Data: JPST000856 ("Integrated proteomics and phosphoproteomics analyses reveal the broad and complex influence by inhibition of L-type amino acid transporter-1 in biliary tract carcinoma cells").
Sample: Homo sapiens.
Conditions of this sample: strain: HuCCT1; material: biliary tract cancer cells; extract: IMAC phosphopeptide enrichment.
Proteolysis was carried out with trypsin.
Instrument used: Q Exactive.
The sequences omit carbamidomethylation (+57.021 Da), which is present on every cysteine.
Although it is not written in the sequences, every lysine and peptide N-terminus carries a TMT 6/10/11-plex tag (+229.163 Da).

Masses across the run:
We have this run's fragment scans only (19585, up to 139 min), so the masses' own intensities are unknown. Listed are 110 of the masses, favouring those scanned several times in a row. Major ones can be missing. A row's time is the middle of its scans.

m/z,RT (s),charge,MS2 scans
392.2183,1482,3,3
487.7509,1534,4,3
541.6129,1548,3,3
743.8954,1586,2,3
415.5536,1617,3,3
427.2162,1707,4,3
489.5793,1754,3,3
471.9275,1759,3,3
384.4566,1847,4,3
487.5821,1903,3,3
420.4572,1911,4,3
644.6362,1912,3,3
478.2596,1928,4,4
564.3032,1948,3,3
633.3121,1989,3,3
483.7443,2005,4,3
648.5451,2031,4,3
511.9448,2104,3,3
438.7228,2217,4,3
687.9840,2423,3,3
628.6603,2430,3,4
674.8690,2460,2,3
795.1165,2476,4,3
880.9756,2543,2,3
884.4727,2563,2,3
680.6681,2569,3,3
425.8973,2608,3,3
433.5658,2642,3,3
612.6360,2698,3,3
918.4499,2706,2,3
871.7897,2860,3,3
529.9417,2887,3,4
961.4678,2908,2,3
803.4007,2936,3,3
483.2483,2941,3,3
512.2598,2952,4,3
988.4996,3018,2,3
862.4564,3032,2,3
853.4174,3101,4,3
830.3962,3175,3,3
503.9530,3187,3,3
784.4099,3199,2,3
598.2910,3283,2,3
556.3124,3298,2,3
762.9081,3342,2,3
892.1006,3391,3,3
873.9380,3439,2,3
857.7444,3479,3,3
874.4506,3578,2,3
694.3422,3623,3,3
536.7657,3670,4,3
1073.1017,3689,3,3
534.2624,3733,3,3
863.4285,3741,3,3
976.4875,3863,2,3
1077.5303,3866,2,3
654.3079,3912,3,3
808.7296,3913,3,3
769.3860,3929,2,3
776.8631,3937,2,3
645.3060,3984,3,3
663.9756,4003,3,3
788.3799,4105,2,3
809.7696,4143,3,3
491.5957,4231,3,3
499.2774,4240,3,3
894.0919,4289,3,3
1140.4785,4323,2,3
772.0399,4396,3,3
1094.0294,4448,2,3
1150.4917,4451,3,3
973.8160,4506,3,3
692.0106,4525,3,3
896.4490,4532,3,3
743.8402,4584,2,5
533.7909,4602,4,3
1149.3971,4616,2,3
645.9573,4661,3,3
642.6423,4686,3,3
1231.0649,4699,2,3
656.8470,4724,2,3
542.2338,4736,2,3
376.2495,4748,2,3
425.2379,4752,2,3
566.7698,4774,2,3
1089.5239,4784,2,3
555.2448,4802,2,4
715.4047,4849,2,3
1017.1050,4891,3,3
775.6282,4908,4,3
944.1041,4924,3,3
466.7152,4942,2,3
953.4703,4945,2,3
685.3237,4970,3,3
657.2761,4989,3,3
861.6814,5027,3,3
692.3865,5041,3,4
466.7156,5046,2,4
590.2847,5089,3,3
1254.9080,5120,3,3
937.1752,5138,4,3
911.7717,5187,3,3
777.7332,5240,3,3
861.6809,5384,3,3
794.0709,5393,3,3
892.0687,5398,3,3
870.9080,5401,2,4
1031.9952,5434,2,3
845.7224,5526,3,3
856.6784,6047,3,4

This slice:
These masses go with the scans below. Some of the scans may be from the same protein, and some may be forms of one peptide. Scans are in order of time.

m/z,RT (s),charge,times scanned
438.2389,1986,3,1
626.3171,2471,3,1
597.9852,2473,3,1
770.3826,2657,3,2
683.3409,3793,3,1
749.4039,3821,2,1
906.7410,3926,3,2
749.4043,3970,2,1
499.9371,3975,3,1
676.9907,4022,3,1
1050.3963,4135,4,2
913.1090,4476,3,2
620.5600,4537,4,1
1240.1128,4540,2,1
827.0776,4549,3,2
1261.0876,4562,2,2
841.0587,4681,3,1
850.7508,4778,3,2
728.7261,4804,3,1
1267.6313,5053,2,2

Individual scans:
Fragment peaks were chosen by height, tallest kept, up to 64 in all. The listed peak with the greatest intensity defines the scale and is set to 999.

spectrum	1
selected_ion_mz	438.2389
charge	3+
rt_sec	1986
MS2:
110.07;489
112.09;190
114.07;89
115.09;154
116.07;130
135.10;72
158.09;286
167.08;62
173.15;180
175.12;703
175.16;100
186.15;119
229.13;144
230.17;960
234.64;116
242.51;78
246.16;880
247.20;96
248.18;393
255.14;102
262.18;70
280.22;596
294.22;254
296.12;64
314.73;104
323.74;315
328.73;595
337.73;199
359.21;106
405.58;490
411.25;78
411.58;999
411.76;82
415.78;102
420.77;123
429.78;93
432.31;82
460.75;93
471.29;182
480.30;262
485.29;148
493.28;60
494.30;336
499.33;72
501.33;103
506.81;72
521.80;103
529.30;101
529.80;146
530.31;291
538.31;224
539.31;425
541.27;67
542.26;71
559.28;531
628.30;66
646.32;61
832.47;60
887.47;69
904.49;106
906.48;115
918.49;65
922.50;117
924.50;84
Shortlist: {"KS(+79.97)PSEAR": 0.99}
Protein: Microtubule-associated protein 1B (MAP1B, P46821)
Fragment assignments:
mz,ion
112.09,imm(R-NH3)
158.09,y1-NH3+
175.12,y1+
229.13,y2-NH3+
230.17,intact tag
246.16,y2+
294.22,b1++
328.73,b2-H3PO4++
405.58,prec-H3PO4+++
420.77,b4-H3PO4++
460.75,b4-H2O++
485.29,b5-H3PO4++
541.27,y5-H2O+
542.26,y5-NH3+
559.28,y5+
628.30,y6-H3PO4+

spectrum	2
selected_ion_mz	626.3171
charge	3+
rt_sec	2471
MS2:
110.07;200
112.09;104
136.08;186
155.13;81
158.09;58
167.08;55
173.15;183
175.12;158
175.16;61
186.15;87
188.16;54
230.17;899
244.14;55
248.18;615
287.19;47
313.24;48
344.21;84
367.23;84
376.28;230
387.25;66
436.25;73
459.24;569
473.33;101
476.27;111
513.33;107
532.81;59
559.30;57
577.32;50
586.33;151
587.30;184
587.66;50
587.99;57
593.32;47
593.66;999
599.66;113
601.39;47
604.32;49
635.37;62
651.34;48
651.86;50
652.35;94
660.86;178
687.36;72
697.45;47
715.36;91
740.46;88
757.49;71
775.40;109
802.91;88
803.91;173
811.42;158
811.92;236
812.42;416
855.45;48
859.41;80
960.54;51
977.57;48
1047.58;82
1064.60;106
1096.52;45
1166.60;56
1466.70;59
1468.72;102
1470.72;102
Shortlist: {"GGDQQSGYGKVS(+79.97)R": 0.99}
Protein: a variant or close relative of Heterogeneous nuclear ribonucleoprotein D0 (HNRNPD, Q14103)
Fragment assignments:
mz,ion
112.09,imm(R-NH3)
136.08,imm(Y)
158.09,y1-NH3+
175.12,y1+
230.17,intact tag
244.14,y2-H3PO4+
287.19,b1+
344.21,b2+
459.24,b3+
532.81,y8-H3PO4++
559.30,a4+
587.30,b4+
593.66,prec-H3PO4+++
635.37,GYGK internal
660.86,y10-H3PO4++
687.36,a5+
715.36,b5+
757.49,y5-H3PO4+
859.41,b7+
977.57,y7-H3PO4+
1064.60,y8-H3PO4+

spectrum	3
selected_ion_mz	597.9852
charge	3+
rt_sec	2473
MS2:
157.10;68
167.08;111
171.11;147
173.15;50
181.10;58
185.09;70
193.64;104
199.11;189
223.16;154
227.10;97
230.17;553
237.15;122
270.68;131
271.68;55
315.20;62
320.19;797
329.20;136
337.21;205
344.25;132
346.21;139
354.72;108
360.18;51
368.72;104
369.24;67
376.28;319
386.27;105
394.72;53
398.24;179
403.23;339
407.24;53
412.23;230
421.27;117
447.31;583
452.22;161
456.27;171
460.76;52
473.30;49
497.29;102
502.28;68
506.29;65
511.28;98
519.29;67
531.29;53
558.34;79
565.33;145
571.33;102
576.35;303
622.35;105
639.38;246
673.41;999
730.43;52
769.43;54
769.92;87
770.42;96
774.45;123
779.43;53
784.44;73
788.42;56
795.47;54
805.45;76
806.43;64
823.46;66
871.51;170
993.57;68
Shortlist: {"RSPS(+79.97)PSPTPEAK": 0.95}
Protein: SWI/SNF complex subunit SMARCC2 (SMARCC2, Q8TAQ2)
Fragment assignments:
mz,ion
157.10,SP-CO internal
167.08,SP-H2O internal
171.11,PT-CO internal
181.10,PT-H2O internal
185.09,SP internal
193.64,b1++
199.11,PT internal
227.10,PE internal
230.17,intact tag
237.15,b2++
320.19,b4-H3PO4++
337.21,y4++
360.18,b4-H2O++
368.72,b5-H3PO4++
376.28,y1+
386.27,b1+
412.23,b6-H3PO4++
447.31,y2+
452.22,b6-H2O++
456.27,b2-NH3+
460.76,b7-H3PO4++
473.30,b2+
511.28,b8-H3PO4++
519.29,y8-H2O++
558.34,y3-H2O+
565.33,prec-H3PO4+++
576.35,y3+
639.38,b4-H3PO4+
673.41,y4+
774.45,y5+
823.46,b6-H3PO4+
871.51,y6+

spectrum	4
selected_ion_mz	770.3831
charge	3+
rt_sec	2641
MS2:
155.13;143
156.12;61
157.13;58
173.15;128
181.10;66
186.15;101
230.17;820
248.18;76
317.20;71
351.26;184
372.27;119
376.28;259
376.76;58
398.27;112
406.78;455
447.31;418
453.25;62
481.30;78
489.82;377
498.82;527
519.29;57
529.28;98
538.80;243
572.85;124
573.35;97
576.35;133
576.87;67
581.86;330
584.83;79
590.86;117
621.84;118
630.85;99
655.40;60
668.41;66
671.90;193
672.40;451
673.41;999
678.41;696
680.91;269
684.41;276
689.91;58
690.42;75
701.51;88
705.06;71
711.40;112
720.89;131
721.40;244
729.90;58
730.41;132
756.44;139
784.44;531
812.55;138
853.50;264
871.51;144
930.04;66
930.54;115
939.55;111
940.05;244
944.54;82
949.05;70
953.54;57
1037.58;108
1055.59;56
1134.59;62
Relative to scan 3, the neutral mass is about 517.19 Da heavier. Shared peaks include that scan's y1+, y2+, y3+ and y4+.
Shortlist: {"KRS(+79.97)PS(+79.97)PSPT(+79.97)PEAK": 0.85, "KRS(+79.97)PS(+79.97)PS(+79.97)PTPEAK": 0.10}
These differ only in where the modification sits.
Protein: SWI/SNF complex subunit SMARCC2 (SMARCC2, Q8TAQ2)
Fragment assignments, assuming the first:
mz,ion
230.17,intact tag
372.27,b2++
376.28,y1+
406.78,b3-H3PO4++
447.31,y2+
519.29,y8-H3PO4++
538.80,b5-H3PO4++
576.35,y3+
630.85,b7-H3PO4++
655.40,y4-H2O+
673.41,y4+
756.44,y5-H3PO4+
812.55,b3-H3PO4+
853.50,y6-H3PO4+
1037.58,y8-H3PO4+

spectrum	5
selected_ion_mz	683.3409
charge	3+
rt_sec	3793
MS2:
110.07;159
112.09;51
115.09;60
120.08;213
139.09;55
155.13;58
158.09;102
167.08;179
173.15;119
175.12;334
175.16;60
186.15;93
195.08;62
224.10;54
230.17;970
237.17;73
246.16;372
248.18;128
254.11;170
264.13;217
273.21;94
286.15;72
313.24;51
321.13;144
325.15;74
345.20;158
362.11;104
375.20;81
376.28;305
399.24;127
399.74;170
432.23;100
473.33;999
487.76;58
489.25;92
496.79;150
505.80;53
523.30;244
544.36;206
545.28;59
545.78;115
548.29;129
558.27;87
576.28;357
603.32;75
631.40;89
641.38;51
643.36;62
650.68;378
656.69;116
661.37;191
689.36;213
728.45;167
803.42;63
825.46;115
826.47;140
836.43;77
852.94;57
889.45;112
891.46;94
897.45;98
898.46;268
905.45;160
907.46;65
Shortlist: {"DSGSLFS(+79.97)PSKEEAR": 0.98}
Protein: Cleavage and polyadenylation specificity factor subunit 1 (CPSF1, Q10570)
Fragment assignments:
mz,ion
112.09,imm(R-NH3)
120.08,imm(F)
158.09,y1-NH3+
175.12,y1+
230.17,intact tag
246.16,y2+
345.20,b1+
375.20,y3+
432.23,b2+
489.25,b3+
523.30,y7++
548.29,a4+
558.27,b4-H2O+
576.28,b4+
650.68,prec-H3PO4+++
661.37,a5+
689.36,b5+
803.42,y13-H3PO4++
836.43,b6+
852.94,b12-H3PO4++
905.45,b7-H3PO4+

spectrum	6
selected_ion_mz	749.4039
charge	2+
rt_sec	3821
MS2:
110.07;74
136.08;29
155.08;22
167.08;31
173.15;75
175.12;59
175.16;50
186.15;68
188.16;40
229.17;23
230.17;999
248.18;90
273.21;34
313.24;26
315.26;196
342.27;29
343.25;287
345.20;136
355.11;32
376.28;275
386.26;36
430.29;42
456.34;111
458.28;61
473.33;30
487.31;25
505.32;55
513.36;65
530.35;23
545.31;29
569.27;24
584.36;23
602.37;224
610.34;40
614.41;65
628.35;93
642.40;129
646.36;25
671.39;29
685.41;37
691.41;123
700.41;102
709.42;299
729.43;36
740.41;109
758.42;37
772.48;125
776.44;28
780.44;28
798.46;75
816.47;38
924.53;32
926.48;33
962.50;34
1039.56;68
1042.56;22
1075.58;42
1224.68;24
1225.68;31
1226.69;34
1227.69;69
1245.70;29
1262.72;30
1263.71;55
Shortlist: {"DLST(+79.97)PGLEK": 0.98}
Protein: Microtubule-associated protein 1B (MAP1B, P46821)
Fragment assignments:
mz,ion
230.17,intact tag
345.20,b1+
376.28,y1+
430.29,a2+
458.28,b2+
487.31,y2-H2O+
505.32,y2+
545.31,b3+
628.35,b4-H3PO4+
700.41,prec-H3PO4++
772.48,y5+

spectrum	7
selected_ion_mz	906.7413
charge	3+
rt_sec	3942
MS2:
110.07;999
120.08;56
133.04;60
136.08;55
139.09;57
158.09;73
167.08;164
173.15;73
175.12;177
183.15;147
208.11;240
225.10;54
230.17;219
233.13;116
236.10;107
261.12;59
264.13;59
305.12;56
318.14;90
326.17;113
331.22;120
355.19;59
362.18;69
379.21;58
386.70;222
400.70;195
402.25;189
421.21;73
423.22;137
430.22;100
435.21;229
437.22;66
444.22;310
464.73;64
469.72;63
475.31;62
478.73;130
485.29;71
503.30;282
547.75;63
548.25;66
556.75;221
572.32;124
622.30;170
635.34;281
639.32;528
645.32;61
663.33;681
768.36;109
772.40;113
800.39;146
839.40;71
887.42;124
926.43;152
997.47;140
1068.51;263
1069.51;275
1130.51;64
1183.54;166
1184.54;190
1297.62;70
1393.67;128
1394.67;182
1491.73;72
Shortlist: {"TATCHSS(+79.97)SSPPIDAASAEPYGFR": 0.65, "TATCHSSSS(+79.97)PPIDAASAEPYGFR": 0.25, "TATCHSSS(+79.97)SPPIDAASAEPYGFR": 0.05}
These differ only in where the modification sits.
Protein: Microtubule-associated protein 1B (MAP1B, P46821)
Fragment assignments, assuming the first:
mz,ion
110.07,imm(H)
120.08,imm(F)
133.04,imm(C(cam))
136.08,imm(Y)
158.09,y1-NH3+
175.12,y1+
225.10,HS internal
230.17,intact tag
233.13,PY-CO internal
261.12,PY internal
318.14,PYG internal
326.17,PID internal
331.22,b1+
362.18,y3-NH3+
379.21,y3+
400.70,b5++
402.25,b2+
423.22,PPID internal
435.21,b6-H2O++
444.22,b6++
475.31,a3+
478.73,b7-H3PO4++
485.29,b3-H2O+
503.30,b3+
622.30,y5-NH3+
635.34,a4+
639.32,y5+
645.32,b4-H2O+
663.33,b4+
768.36,y6+
772.40,a5+
800.39,b5+
839.40,y7+
887.42,b6+
926.43,y8+
997.47,y9+
1068.51,y10+
1069.51,y10+ iso1
1130.51,b9-H3PO4+
1183.54,y11+
1184.54,y11+ iso1
1393.67,y13+
1394.67,y13+ iso1

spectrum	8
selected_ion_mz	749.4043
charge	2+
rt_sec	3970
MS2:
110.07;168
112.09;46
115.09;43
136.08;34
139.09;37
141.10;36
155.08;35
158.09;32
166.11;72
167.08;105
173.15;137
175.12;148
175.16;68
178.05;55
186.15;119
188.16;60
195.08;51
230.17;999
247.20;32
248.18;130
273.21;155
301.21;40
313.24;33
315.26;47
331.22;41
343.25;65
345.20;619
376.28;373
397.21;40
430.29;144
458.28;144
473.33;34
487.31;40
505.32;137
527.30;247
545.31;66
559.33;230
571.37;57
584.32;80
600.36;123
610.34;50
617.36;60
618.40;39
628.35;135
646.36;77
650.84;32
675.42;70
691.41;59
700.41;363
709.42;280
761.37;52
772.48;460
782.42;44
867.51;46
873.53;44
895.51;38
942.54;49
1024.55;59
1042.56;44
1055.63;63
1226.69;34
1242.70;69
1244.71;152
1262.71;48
Same precursor as scan 6, but 2 min later. Recurring here: scan 6's b1+, b2+, b3+, y1+, y2+ and y5+.
Shortlist: {"DLST(+79.97)PGLEK": 0.55, "DLS(+79.97)TPGLEK": 0.45}
These differ only in where the modification sits.
Protein: Microtubule-associated protein 1B (MAP1B, P46821)
Fragment assignments, assuming the first:
mz,ion
155.08,PG internal
230.17,intact tag
345.20,b1+
376.28,y1+
397.21,PGLE internal
430.29,a2+
458.28,b2+
487.31,y2-H2O+
505.32,y2+
527.30,b3-H2O+
545.31,b3+
618.40,y3+
628.35,b4-H3PO4+
675.42,y4+
700.41,prec-H3PO4++
772.48,y5+
782.42,b6-H3PO4+
895.51,b7-H3PO4+
942.54,y7-H3PO4+
1024.55,b8-H3PO4+
1055.63,y8-H3PO4+

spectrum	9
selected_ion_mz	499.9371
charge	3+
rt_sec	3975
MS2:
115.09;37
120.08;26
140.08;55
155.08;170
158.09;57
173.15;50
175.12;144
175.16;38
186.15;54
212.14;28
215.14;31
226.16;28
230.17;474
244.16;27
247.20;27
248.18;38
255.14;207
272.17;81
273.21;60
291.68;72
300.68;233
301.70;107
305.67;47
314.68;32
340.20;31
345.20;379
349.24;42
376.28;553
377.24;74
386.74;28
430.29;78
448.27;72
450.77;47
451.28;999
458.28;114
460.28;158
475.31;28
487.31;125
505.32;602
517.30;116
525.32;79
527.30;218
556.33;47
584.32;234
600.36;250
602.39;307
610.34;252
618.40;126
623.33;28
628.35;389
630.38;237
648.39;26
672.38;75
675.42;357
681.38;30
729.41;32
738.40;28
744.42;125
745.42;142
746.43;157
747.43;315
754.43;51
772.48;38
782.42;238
Same neutral mass as scan 6, in a different charge state, but 3 min later. A modification may sit on another residue here, which would move the fragments between the two sites. Recurring here: that scan's b1+, b2+, y1+, y2+ and y5+.
Shortlist: {"DLS(+79.97)TPGLEK": 0.85, "DLST(+79.97)PGLEK": 0.15}
These differ only in where the modification sits.
Protein: Microtubule-associated protein 1B (MAP1B, P46821)
Fragment assignments, assuming the first:
mz,ion
230.17,intact tag
244.16,y2-H2O++
345.20,b1+
376.28,y1+
386.74,y5++
430.29,a2+
458.28,b2+
487.31,y2-H2O+
505.32,y2+
527.30,b3-H3PO4+
618.40,y3+
628.35,b4-H3PO4+
675.42,y4+
772.48,y5+
782.42,b6-H3PO4+

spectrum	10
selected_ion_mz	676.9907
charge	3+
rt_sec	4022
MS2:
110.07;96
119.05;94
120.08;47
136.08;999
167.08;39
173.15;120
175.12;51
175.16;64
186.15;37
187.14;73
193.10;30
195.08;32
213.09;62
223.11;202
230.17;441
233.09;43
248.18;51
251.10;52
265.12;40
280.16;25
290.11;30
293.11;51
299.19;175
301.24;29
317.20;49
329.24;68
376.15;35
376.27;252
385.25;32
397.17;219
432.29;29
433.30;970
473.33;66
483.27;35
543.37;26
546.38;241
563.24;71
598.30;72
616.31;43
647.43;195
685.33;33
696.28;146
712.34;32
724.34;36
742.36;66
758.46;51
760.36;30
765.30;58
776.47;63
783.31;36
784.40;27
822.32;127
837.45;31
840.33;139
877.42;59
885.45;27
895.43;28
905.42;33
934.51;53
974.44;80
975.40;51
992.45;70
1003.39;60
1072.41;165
Shortlist: {"S(+79.97)PSDSGYSYETIGK": 0.95}
Protein: Microtubule-associated protein 1B (MAP1B, P46821)
Fragment assignments:
mz,ion
136.08,imm(Y)
223.11,YS-CO internal
230.17,intact tag
233.09,YS-H2O internal
251.10,YS internal
265.12,YE-CO internal
293.11,YE internal
376.27,y1+
397.17,b1+
433.30,y2+
483.27,b3-H3PO4+
546.38,y3+
563.24,b3-H2O+
598.30,b4-H3PO4+
647.43,y4+
685.33,b5-H3PO4+
696.28,b4+
742.36,b6-H3PO4+
758.46,y5-H2O+
765.30,b5-H2O+
776.47,y5+
783.31,b5+
822.32,b6-H2O+
840.33,b6+
905.42,b7-H3PO4+
975.40,a7+
992.45,b8-H3PO4+
1003.39,b7+
1072.41,b8-H2O+

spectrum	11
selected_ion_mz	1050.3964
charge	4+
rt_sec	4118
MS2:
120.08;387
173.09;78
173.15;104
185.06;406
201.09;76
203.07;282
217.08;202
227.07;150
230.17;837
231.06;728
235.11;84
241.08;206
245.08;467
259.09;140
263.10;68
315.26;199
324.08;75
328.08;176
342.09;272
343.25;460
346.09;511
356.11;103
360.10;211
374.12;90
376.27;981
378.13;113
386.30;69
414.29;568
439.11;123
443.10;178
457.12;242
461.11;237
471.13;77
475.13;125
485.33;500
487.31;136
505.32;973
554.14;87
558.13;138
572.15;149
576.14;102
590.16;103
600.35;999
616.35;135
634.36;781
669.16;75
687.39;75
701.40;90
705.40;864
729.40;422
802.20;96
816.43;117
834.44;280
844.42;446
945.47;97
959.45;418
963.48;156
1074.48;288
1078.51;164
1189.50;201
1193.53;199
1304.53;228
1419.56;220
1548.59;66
Shortlist: unidentified

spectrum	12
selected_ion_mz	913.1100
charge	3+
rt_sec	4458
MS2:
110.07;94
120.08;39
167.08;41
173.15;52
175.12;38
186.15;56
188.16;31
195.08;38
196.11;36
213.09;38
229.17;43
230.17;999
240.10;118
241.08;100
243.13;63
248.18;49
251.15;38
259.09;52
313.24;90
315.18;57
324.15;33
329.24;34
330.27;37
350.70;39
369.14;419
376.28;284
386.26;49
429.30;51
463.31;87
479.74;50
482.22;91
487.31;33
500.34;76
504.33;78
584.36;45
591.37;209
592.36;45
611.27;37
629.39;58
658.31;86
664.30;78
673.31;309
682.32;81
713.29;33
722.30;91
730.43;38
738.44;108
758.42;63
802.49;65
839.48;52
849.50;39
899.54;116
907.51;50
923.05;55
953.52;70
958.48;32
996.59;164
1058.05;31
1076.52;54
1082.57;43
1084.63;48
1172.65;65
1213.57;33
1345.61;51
Shortlist: {"RSSS(+79.97)AEESGQDVLENTFSQK": 0.50, "RSS(+79.97)SAEESGQDVLENTFSQK": 0.30, "RS(+79.97)SSAEESGQDVLENTFSQK": 0.20}
These differ only in where the modification sits.
Protein: Golgin subfamily B member 1 (GOLGB1, Q14789)
Fragment assignments, assuming the first:
mz,ion
120.08,imm(F)
230.17,intact tag
315.18,b4-H3PO4++
350.70,b5-H3PO4++
376.28,y1+
479.74,b7-H3PO4++
487.31,y2-NH3+
504.33,y2+
591.37,y3+
673.31,b11-H3PO4++
713.29,b11-H2O++
722.30,b11++
738.44,y4+
839.48,y5+
953.52,y6+
958.48,b7-H3PO4+
1082.57,y7+
1345.61,b11-H3PO4+

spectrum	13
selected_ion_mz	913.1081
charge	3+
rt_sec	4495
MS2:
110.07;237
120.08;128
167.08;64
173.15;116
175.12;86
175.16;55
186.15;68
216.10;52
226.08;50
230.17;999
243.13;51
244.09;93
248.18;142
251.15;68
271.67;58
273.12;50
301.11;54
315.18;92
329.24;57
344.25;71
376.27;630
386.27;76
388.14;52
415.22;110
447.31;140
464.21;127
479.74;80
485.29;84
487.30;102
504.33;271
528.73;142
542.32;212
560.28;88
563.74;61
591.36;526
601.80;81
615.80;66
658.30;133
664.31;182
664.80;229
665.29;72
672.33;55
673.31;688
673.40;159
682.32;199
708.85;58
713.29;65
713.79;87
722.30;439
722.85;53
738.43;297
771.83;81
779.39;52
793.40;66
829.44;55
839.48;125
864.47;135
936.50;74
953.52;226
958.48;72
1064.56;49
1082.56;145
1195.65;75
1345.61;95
Shortlist: {"RSS(+79.97)SAEESGQDVLENTFSQK": 0.60, "RS(+79.97)SSAEESGQDVLENTFSQK": 0.35, "RSSS(+79.97)AEESGQDVLENTFSQK": 0.05}
These differ only in where the modification sits.
Protein: Golgin subfamily B member 1 (GOLGB1, Q14789)
Fragment assignments, assuming the first:
mz,ion
120.08,imm(F)
216.10,NT internal
230.17,intact tag
243.13,LE internal
244.09,QD internal
271.67,b3-H3PO4++
273.12,SGQ internal
301.11,GQD internal
315.18,b4-H3PO4++
376.27,y1+
386.27,b1+
388.14,SGQD internal
415.22,b6-H3PO4++
464.21,b6++
479.74,b7-H3PO4++
487.30,y2-NH3+
504.33,y2+
528.73,b7++
542.32,b3-H3PO4+
591.36,y3+
615.80,b10-H3PO4++
673.31,b11-H3PO4++
713.29,b11-H2O++
713.79,b11-NH3++
722.30,b11++
722.85,b12-H3PO4++
738.43,y4+
771.83,b12++
779.39,b13-H3PO4++
829.44,b6-H3PO4+
839.48,y5+
936.50,y6-NH3+
953.52,y6+
958.48,b7-H3PO4+
1064.56,y7-H2O+
1082.56,y7+
1195.65,y8+
1345.61,b11-H3PO4+

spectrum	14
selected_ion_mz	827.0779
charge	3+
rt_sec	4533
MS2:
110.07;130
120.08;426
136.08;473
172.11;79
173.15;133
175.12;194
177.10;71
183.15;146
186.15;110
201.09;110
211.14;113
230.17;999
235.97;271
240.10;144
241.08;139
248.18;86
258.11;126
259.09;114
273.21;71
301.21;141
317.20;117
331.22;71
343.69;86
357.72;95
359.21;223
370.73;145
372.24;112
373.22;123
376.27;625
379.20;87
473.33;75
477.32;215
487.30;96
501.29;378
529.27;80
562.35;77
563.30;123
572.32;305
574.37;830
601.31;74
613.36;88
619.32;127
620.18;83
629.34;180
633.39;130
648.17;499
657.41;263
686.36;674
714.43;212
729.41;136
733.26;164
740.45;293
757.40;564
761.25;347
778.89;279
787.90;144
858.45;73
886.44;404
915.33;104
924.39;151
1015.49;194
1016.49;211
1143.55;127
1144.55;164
Shortlist: {"AAEAGGAEEQYGFLTT(+79.97)PTK": 0.95}
Protein: Microtubule-associated protein 1B (MAP1B, P46821)
Fragment assignments:
mz,ion
120.08,imm(F)
136.08,imm(Y)
201.09,AE internal
230.17,intact tag
240.10,EQ-H2O internal
241.08,EE-H2O internal
258.11,EQ internal
259.09,EE internal
273.21,a1+
301.21,b1+
372.24,b2+
376.27,y1+
477.32,y2+
501.29,b3+
572.32,b4+
574.37,y3+
629.34,b5+
657.41,y4-H3PO4+
686.36,b6+
729.41,a7+
757.40,b7+
858.45,a8+
886.44,b8+
1015.49,b9+
1016.49,b9+ iso1
1143.55,b10+
1144.55,b10+ iso1

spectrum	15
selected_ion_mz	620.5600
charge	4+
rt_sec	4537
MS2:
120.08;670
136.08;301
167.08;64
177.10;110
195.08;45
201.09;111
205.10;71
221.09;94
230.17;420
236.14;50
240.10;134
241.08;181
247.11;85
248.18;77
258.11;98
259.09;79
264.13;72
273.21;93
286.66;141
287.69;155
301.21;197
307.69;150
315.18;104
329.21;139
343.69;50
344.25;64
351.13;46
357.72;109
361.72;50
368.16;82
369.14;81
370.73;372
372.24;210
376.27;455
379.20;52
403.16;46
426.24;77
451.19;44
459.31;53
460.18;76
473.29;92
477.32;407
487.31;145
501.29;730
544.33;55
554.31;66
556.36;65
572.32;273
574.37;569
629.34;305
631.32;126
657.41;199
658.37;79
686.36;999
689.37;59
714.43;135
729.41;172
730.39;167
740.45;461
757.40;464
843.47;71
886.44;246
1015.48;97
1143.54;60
Same neutral mass as scan 14, at another charge and at about the same time. The peaks in common include that scan's b6+, b7+, b8+, b9+, b10+, y1+, y2+ and y3+.
Shortlist: {"AAEAGGAEEQYGFLTT(+79.97)PTK": 0.98}
Protein: Microtubule-associated protein 1B (MAP1B, P46821)
Fragment assignments:
mz,ion
120.08,imm(F)
136.08,imm(Y)
177.10,GF-CO internal
201.09,AE internal
205.10,GF internal
221.09,YG internal
230.17,intact tag
240.10,EQ-H2O internal
241.08,EE-H2O internal
258.11,EQ internal
259.09,EE internal
273.21,a1+
287.69,y3++
301.21,b1+
329.21,y4-H3PO4++
344.25,a2+
368.16,YGF internal
372.24,b2+
376.27,y1+
459.31,y2-H2O+
473.29,a3+
477.32,y2+
501.29,b3+
544.33,a4+
554.31,b4-H2O+
556.36,y3-H2O+
572.32,b4+
574.37,y3+
629.34,b5+
657.41,y4-H3PO4+
658.37,a6+
686.36,b6+
729.41,a7+
757.40,b7+
886.44,b8+
1015.48,b9+
1143.54,b10+

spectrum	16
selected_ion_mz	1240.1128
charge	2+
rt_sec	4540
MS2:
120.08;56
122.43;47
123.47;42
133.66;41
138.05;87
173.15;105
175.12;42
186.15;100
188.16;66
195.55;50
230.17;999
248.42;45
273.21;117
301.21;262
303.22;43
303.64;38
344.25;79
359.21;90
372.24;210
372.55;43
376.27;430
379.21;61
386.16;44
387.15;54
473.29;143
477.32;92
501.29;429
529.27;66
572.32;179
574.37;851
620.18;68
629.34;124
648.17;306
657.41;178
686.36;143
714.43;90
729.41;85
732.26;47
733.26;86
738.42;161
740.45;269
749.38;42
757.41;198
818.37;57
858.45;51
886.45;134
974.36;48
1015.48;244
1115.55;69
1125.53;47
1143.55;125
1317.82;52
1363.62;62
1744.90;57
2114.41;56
The same neutral mass as scan 15, at another charge and at about the same time. Shared peaks include scan 15's b6+, b7+, b8+, b9+, b10+, y1+, y2+ and y3+.
Shortlist: {"AAEAGGAEEQYGFLTT(+79.97)PTK": 0.95}
Protein: Microtubule-associated protein 1B (MAP1B, P46821)
Fragment assignments:
mz,ion
120.08,imm(F)
230.17,intact tag
273.21,a1+
301.21,b1+
344.25,a2+
372.24,b2+
376.27,y1+
387.15,EEQ internal
473.29,a3+
477.32,y2+
501.29,b3+
572.32,b4+
574.37,y3+
629.34,b5+
657.41,y4-H3PO4+
686.36,b6+
729.41,a7+
757.41,b7+
858.45,a8+
886.45,b8+
1015.48,b9+
1115.55,a10+
1125.53,b10-H2O+
1143.55,b10+
1363.62,b12+

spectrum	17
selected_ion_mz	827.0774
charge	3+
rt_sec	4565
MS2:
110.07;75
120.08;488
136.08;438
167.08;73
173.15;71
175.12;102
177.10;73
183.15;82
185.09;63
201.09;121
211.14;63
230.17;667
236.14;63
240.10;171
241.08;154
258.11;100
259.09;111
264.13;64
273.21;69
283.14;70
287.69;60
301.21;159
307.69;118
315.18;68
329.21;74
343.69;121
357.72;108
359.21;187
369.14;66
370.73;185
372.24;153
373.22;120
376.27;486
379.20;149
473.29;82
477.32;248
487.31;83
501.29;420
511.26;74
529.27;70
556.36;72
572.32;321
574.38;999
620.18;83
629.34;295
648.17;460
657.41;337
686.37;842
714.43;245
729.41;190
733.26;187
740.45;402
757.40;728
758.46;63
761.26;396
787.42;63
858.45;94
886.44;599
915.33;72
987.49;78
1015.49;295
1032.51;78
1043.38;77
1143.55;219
Same neutral mass as scan 15, at another charge and at about the same time. Recurring here: that scan's b7+, b8+, b9+, b10+, y1+, y2+, y3+ and y3++.
Shortlist: {"AAEAGGAEEQYGFLTT(+79.97)PTK": 0.98}
Protein: Microtubule-associated protein 1B (MAP1B, P46821)
Fragment assignments:
mz,ion
120.08,imm(F)
136.08,imm(Y)
201.09,AE internal
230.17,intact tag
240.10,EQ-H2O internal
241.08,EE-H2O internal
258.11,EQ internal
259.09,EE internal
273.21,a1+
287.69,y3++
301.21,b1+
329.21,y4-H3PO4++
372.24,b2+
376.27,y1+
473.29,a3+
477.32,y2+
501.29,b3+
556.36,y3-H2O+
572.32,b4+
574.38,y3+
629.34,b5+
657.41,y4-H3PO4+
686.37,b6+
729.41,a7+
757.40,b7+
758.46,y5-H3PO4+
858.45,a8+
886.44,b8+
987.49,a9+
1015.49,b9+
1143.55,b10+

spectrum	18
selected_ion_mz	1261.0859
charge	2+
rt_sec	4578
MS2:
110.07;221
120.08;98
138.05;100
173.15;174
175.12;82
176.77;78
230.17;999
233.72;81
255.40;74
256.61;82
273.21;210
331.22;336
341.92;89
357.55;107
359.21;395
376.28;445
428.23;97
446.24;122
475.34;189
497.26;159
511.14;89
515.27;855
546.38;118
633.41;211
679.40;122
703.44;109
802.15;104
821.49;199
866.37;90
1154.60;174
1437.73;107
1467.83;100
Shortlist: {"ESS(+79.97)PLYS(+79.97)PTFSDSTSAVK": 0.45, "ESS(+79.97)PLYSPTFS(+79.97)DSTSAVK": 0.25, "ESS(+79.97)PLYSPT(+79.97)FSDSTSAVK": 0.15}
These differ only in where the modification sits.
Protein: Microtubule-associated protein 1B (MAP1B, P46821)
Fragment assignments, assuming the first:
mz,ion
120.08,imm(F)
230.17,intact tag
331.22,a1+
359.21,b1+
376.28,y1+
428.23,b2-H2O+
446.24,b2+
475.34,y2+
515.27,b3-H3PO4+
546.38,y3+
633.41,y4+
821.49,y6+
1437.73,y12-H3PO4+

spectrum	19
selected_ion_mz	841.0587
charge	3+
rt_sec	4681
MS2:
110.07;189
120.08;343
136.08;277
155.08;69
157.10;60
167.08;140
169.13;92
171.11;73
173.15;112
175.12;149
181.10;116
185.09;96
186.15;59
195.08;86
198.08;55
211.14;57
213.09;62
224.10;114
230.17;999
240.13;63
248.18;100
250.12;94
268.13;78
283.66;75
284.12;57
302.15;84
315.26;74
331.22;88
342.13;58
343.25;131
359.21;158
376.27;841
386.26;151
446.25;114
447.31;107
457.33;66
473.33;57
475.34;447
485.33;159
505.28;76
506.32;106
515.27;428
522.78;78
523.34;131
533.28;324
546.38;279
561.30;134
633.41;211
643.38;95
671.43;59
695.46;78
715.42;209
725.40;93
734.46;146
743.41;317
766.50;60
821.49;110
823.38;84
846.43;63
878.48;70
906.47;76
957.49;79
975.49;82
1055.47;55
Shortlist: {"ESSPLYS(+79.97)PTFS(+79.97)DSTSAVK": 0.45, "ESSPLYS(+79.97)PT(+79.97)FSDSTSAVK": 0.40}
These differ only in where the modification sits.
Protein: Microtubule-associated protein 1B (MAP1B, P46821)
Fragment assignments, assuming the first:
mz,ion
120.08,imm(F)
136.08,imm(Y)
157.10,SP-CO internal
167.08,SP-H2O internal
171.11,AV internal
185.09,SP internal
211.14,PL internal
230.17,intact tag
331.22,a1+
359.21,b1+
376.27,y1+
446.25,b2+
457.33,y2-H2O+
475.34,y2+
505.28,a3+
515.27,b3-H2O+
533.28,b3+
546.38,y3+
633.41,y4+
715.42,a5+
725.40,b5-H2O+
734.46,y5+
743.41,b5+
821.49,y6+
878.48,a6+
906.47,b6+
1055.47,b7-H2O+

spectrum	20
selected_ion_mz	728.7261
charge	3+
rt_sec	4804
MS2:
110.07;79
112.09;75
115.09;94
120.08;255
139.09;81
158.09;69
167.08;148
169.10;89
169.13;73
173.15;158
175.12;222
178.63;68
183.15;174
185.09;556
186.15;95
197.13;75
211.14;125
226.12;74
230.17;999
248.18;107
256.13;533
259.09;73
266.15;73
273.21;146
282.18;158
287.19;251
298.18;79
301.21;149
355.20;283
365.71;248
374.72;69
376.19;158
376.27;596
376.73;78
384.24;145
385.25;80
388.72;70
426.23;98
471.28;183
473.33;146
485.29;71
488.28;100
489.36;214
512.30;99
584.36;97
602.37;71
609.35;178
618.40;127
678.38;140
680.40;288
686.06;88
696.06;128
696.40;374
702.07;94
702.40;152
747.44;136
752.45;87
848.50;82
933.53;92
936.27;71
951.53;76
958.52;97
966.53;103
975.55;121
Shortlist: {"AST(+79.97)LLRDEELEEIK": 0.55, "AS(+79.97)TLLRDEELEEIK": 0.40}
These differ only in where the modification sits.
Protein: Calcineurin B homologous protein 1 (CHP1, Q99653)
Fragment assignments, assuming the first:
mz,ion
112.09,imm(R-NH3)
230.17,intact tag
273.21,a1+
301.21,b1+
365.71,y4-NH3++
376.27,y1+
471.28,b3-H3PO4+
489.36,y2+
584.36,b4-H3PO4+
618.40,y3+
696.06,prec-H3PO4+++
747.44,y4+

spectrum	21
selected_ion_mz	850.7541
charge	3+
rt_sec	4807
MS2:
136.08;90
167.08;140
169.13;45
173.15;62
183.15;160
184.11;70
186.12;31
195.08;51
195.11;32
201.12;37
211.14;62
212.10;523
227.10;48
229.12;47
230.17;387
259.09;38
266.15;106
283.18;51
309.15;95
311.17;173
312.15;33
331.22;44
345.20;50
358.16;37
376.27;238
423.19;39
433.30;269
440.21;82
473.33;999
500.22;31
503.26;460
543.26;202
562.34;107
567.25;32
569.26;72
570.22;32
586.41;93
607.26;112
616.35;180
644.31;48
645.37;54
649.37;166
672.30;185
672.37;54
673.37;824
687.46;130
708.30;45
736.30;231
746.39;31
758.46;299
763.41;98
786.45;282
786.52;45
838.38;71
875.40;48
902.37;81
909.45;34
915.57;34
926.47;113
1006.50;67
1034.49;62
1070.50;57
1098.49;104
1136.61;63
Shortlist: {"DM(+15.99)DEPS(+79.97)PVPNVEEVTLPK": 0.99}
Protein: SWI/SNF complex subunit SMARCC2 (SMARCC2, Q8TAQ2)
Fragment assignments:
mz,ion
230.17,intact tag
311.17,VPN internal
345.20,b1+
358.16,VEE internal
376.27,y1+
440.21,PNVE internal
473.33,y2+
543.26,b3-CH4SO+
569.26,PNVEE internal
586.41,y3+
607.26,b3+
672.30,b4-CH4SO+
687.46,y4+
708.30,a4+
736.30,b4+
786.52,y5+
902.37,b6-H3PO4+
915.57,y6+
1098.49,b8-H3PO4+

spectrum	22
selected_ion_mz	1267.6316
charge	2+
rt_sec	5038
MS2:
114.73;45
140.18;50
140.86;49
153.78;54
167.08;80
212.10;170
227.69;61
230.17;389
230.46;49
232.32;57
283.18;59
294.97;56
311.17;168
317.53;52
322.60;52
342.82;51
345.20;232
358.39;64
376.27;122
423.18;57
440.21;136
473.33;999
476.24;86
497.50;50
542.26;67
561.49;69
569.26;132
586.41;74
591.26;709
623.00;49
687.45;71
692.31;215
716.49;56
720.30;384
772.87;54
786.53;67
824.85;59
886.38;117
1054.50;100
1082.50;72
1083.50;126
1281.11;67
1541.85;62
Relative to scan 21, this peptide measures about 15.99 Da lighter. The peaks in common include scan 21's b1+, y1+, y2+, y3+, y4+ and y5+. Shifted by that mass: scan 21's b3+ to 591.26, b4+ to 720.30.
Shortlist: {"DMDEPS(+79.97)PVPNVEEVTLPK": 0.99}
Protein: SWI/SNF complex subunit SMARCC2 (SMARCC2, Q8TAQ2)
Fragment assignments:
mz,ion
212.10,PN internal
230.17,intact tag
311.17,VPN internal
345.20,b1+
376.27,y1+
440.21,PNVE internal
473.33,y2+
476.24,b2+
569.26,PNVEE internal
586.41,y3+
591.26,b3+
687.45,y4+
692.31,a4+
720.30,b4+
786.53,y5+
886.38,b6-H3PO4+
1082.50,b8-H3PO4+

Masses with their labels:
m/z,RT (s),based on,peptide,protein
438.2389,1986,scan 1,KS(+79.97)PSEAR,MAP1B
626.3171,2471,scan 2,GGDQQSGYGKVS(+79.97)R,a variant or close relative of HNRNPD
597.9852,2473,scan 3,RSPS(+79.97)PSPTPEAK,SMARCC2
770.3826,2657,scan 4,KRS(+79.97)PS(+79.97)PSPT(+79.97)PEAK (site uncertain),SMARCC2
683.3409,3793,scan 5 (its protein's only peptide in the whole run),DSGSLFS(+79.97)PSKEEAR,CPSF1 (rests on one peptide)
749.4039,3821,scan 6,DLST(+79.97)PGLEK,MAP1B
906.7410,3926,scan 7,TATCHSS(+79.97)SSPPIDAASAEPYGFR (site uncertain),MAP1B
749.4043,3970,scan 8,DLST(+79.97)PGLEK (site uncertain),MAP1B
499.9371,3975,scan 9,DLS(+79.97)TPGLEK (site uncertain),MAP1B
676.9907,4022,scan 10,S(+79.97)PSDSGYSYETIGK,MAP1B
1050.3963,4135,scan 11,unlabelled,-
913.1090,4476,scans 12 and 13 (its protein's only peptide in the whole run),RSS(+79.97)SAEESGQDVLENTFSQK (site uncertain),GOLGB1 (rests on one peptide)
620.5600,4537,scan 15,AAEAGGAEEQYGFLTT(+79.97)PTK,MAP1B
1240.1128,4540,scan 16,AAEAGGAEEQYGFLTT(+79.97)PTK,MAP1B
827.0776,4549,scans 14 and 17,AAEAGGAEEQYGFLTT(+79.97)PTK,MAP1B
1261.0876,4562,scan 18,ESS(+79.97)PLYS(+79.97)PTFSDSTSAVK (site uncertain),MAP1B
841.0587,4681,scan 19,ESSPLYS(+79.97)PTFS(+79.97)DSTSAVK (site uncertain),MAP1B
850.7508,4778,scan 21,DM(+15.99)DEPS(+79.97)PVPNVEEVTLPK,SMARCC2
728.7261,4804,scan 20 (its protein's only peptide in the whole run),AST(+79.97)LLRDEELEEIK (site uncertain),CHP1 (rests on one peptide)
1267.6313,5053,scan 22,DMDEPS(+79.97)PVPNVEEVTLPK,SMARCC2

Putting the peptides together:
- Scans 1, 6, 7, 8, 9, 10, 14, 15, 16, 17, 18 and 19: 6 peptides of Microtubule-associated protein 1B (MAP1B, P46821). These scans cover residues 1052-1070, 1791-1808, 1811-1833, 1850-1858, 1915-1928 and 2071-2077 of its 2468 residues.
- Scans 3, 4, 21 and 22: 3 peptides of SWI/SNF complex subunit SMARCC2 (SMARCC2, Q8TAQ2). These scans cover residues 300-312 and 342-359 of its 1214 residues.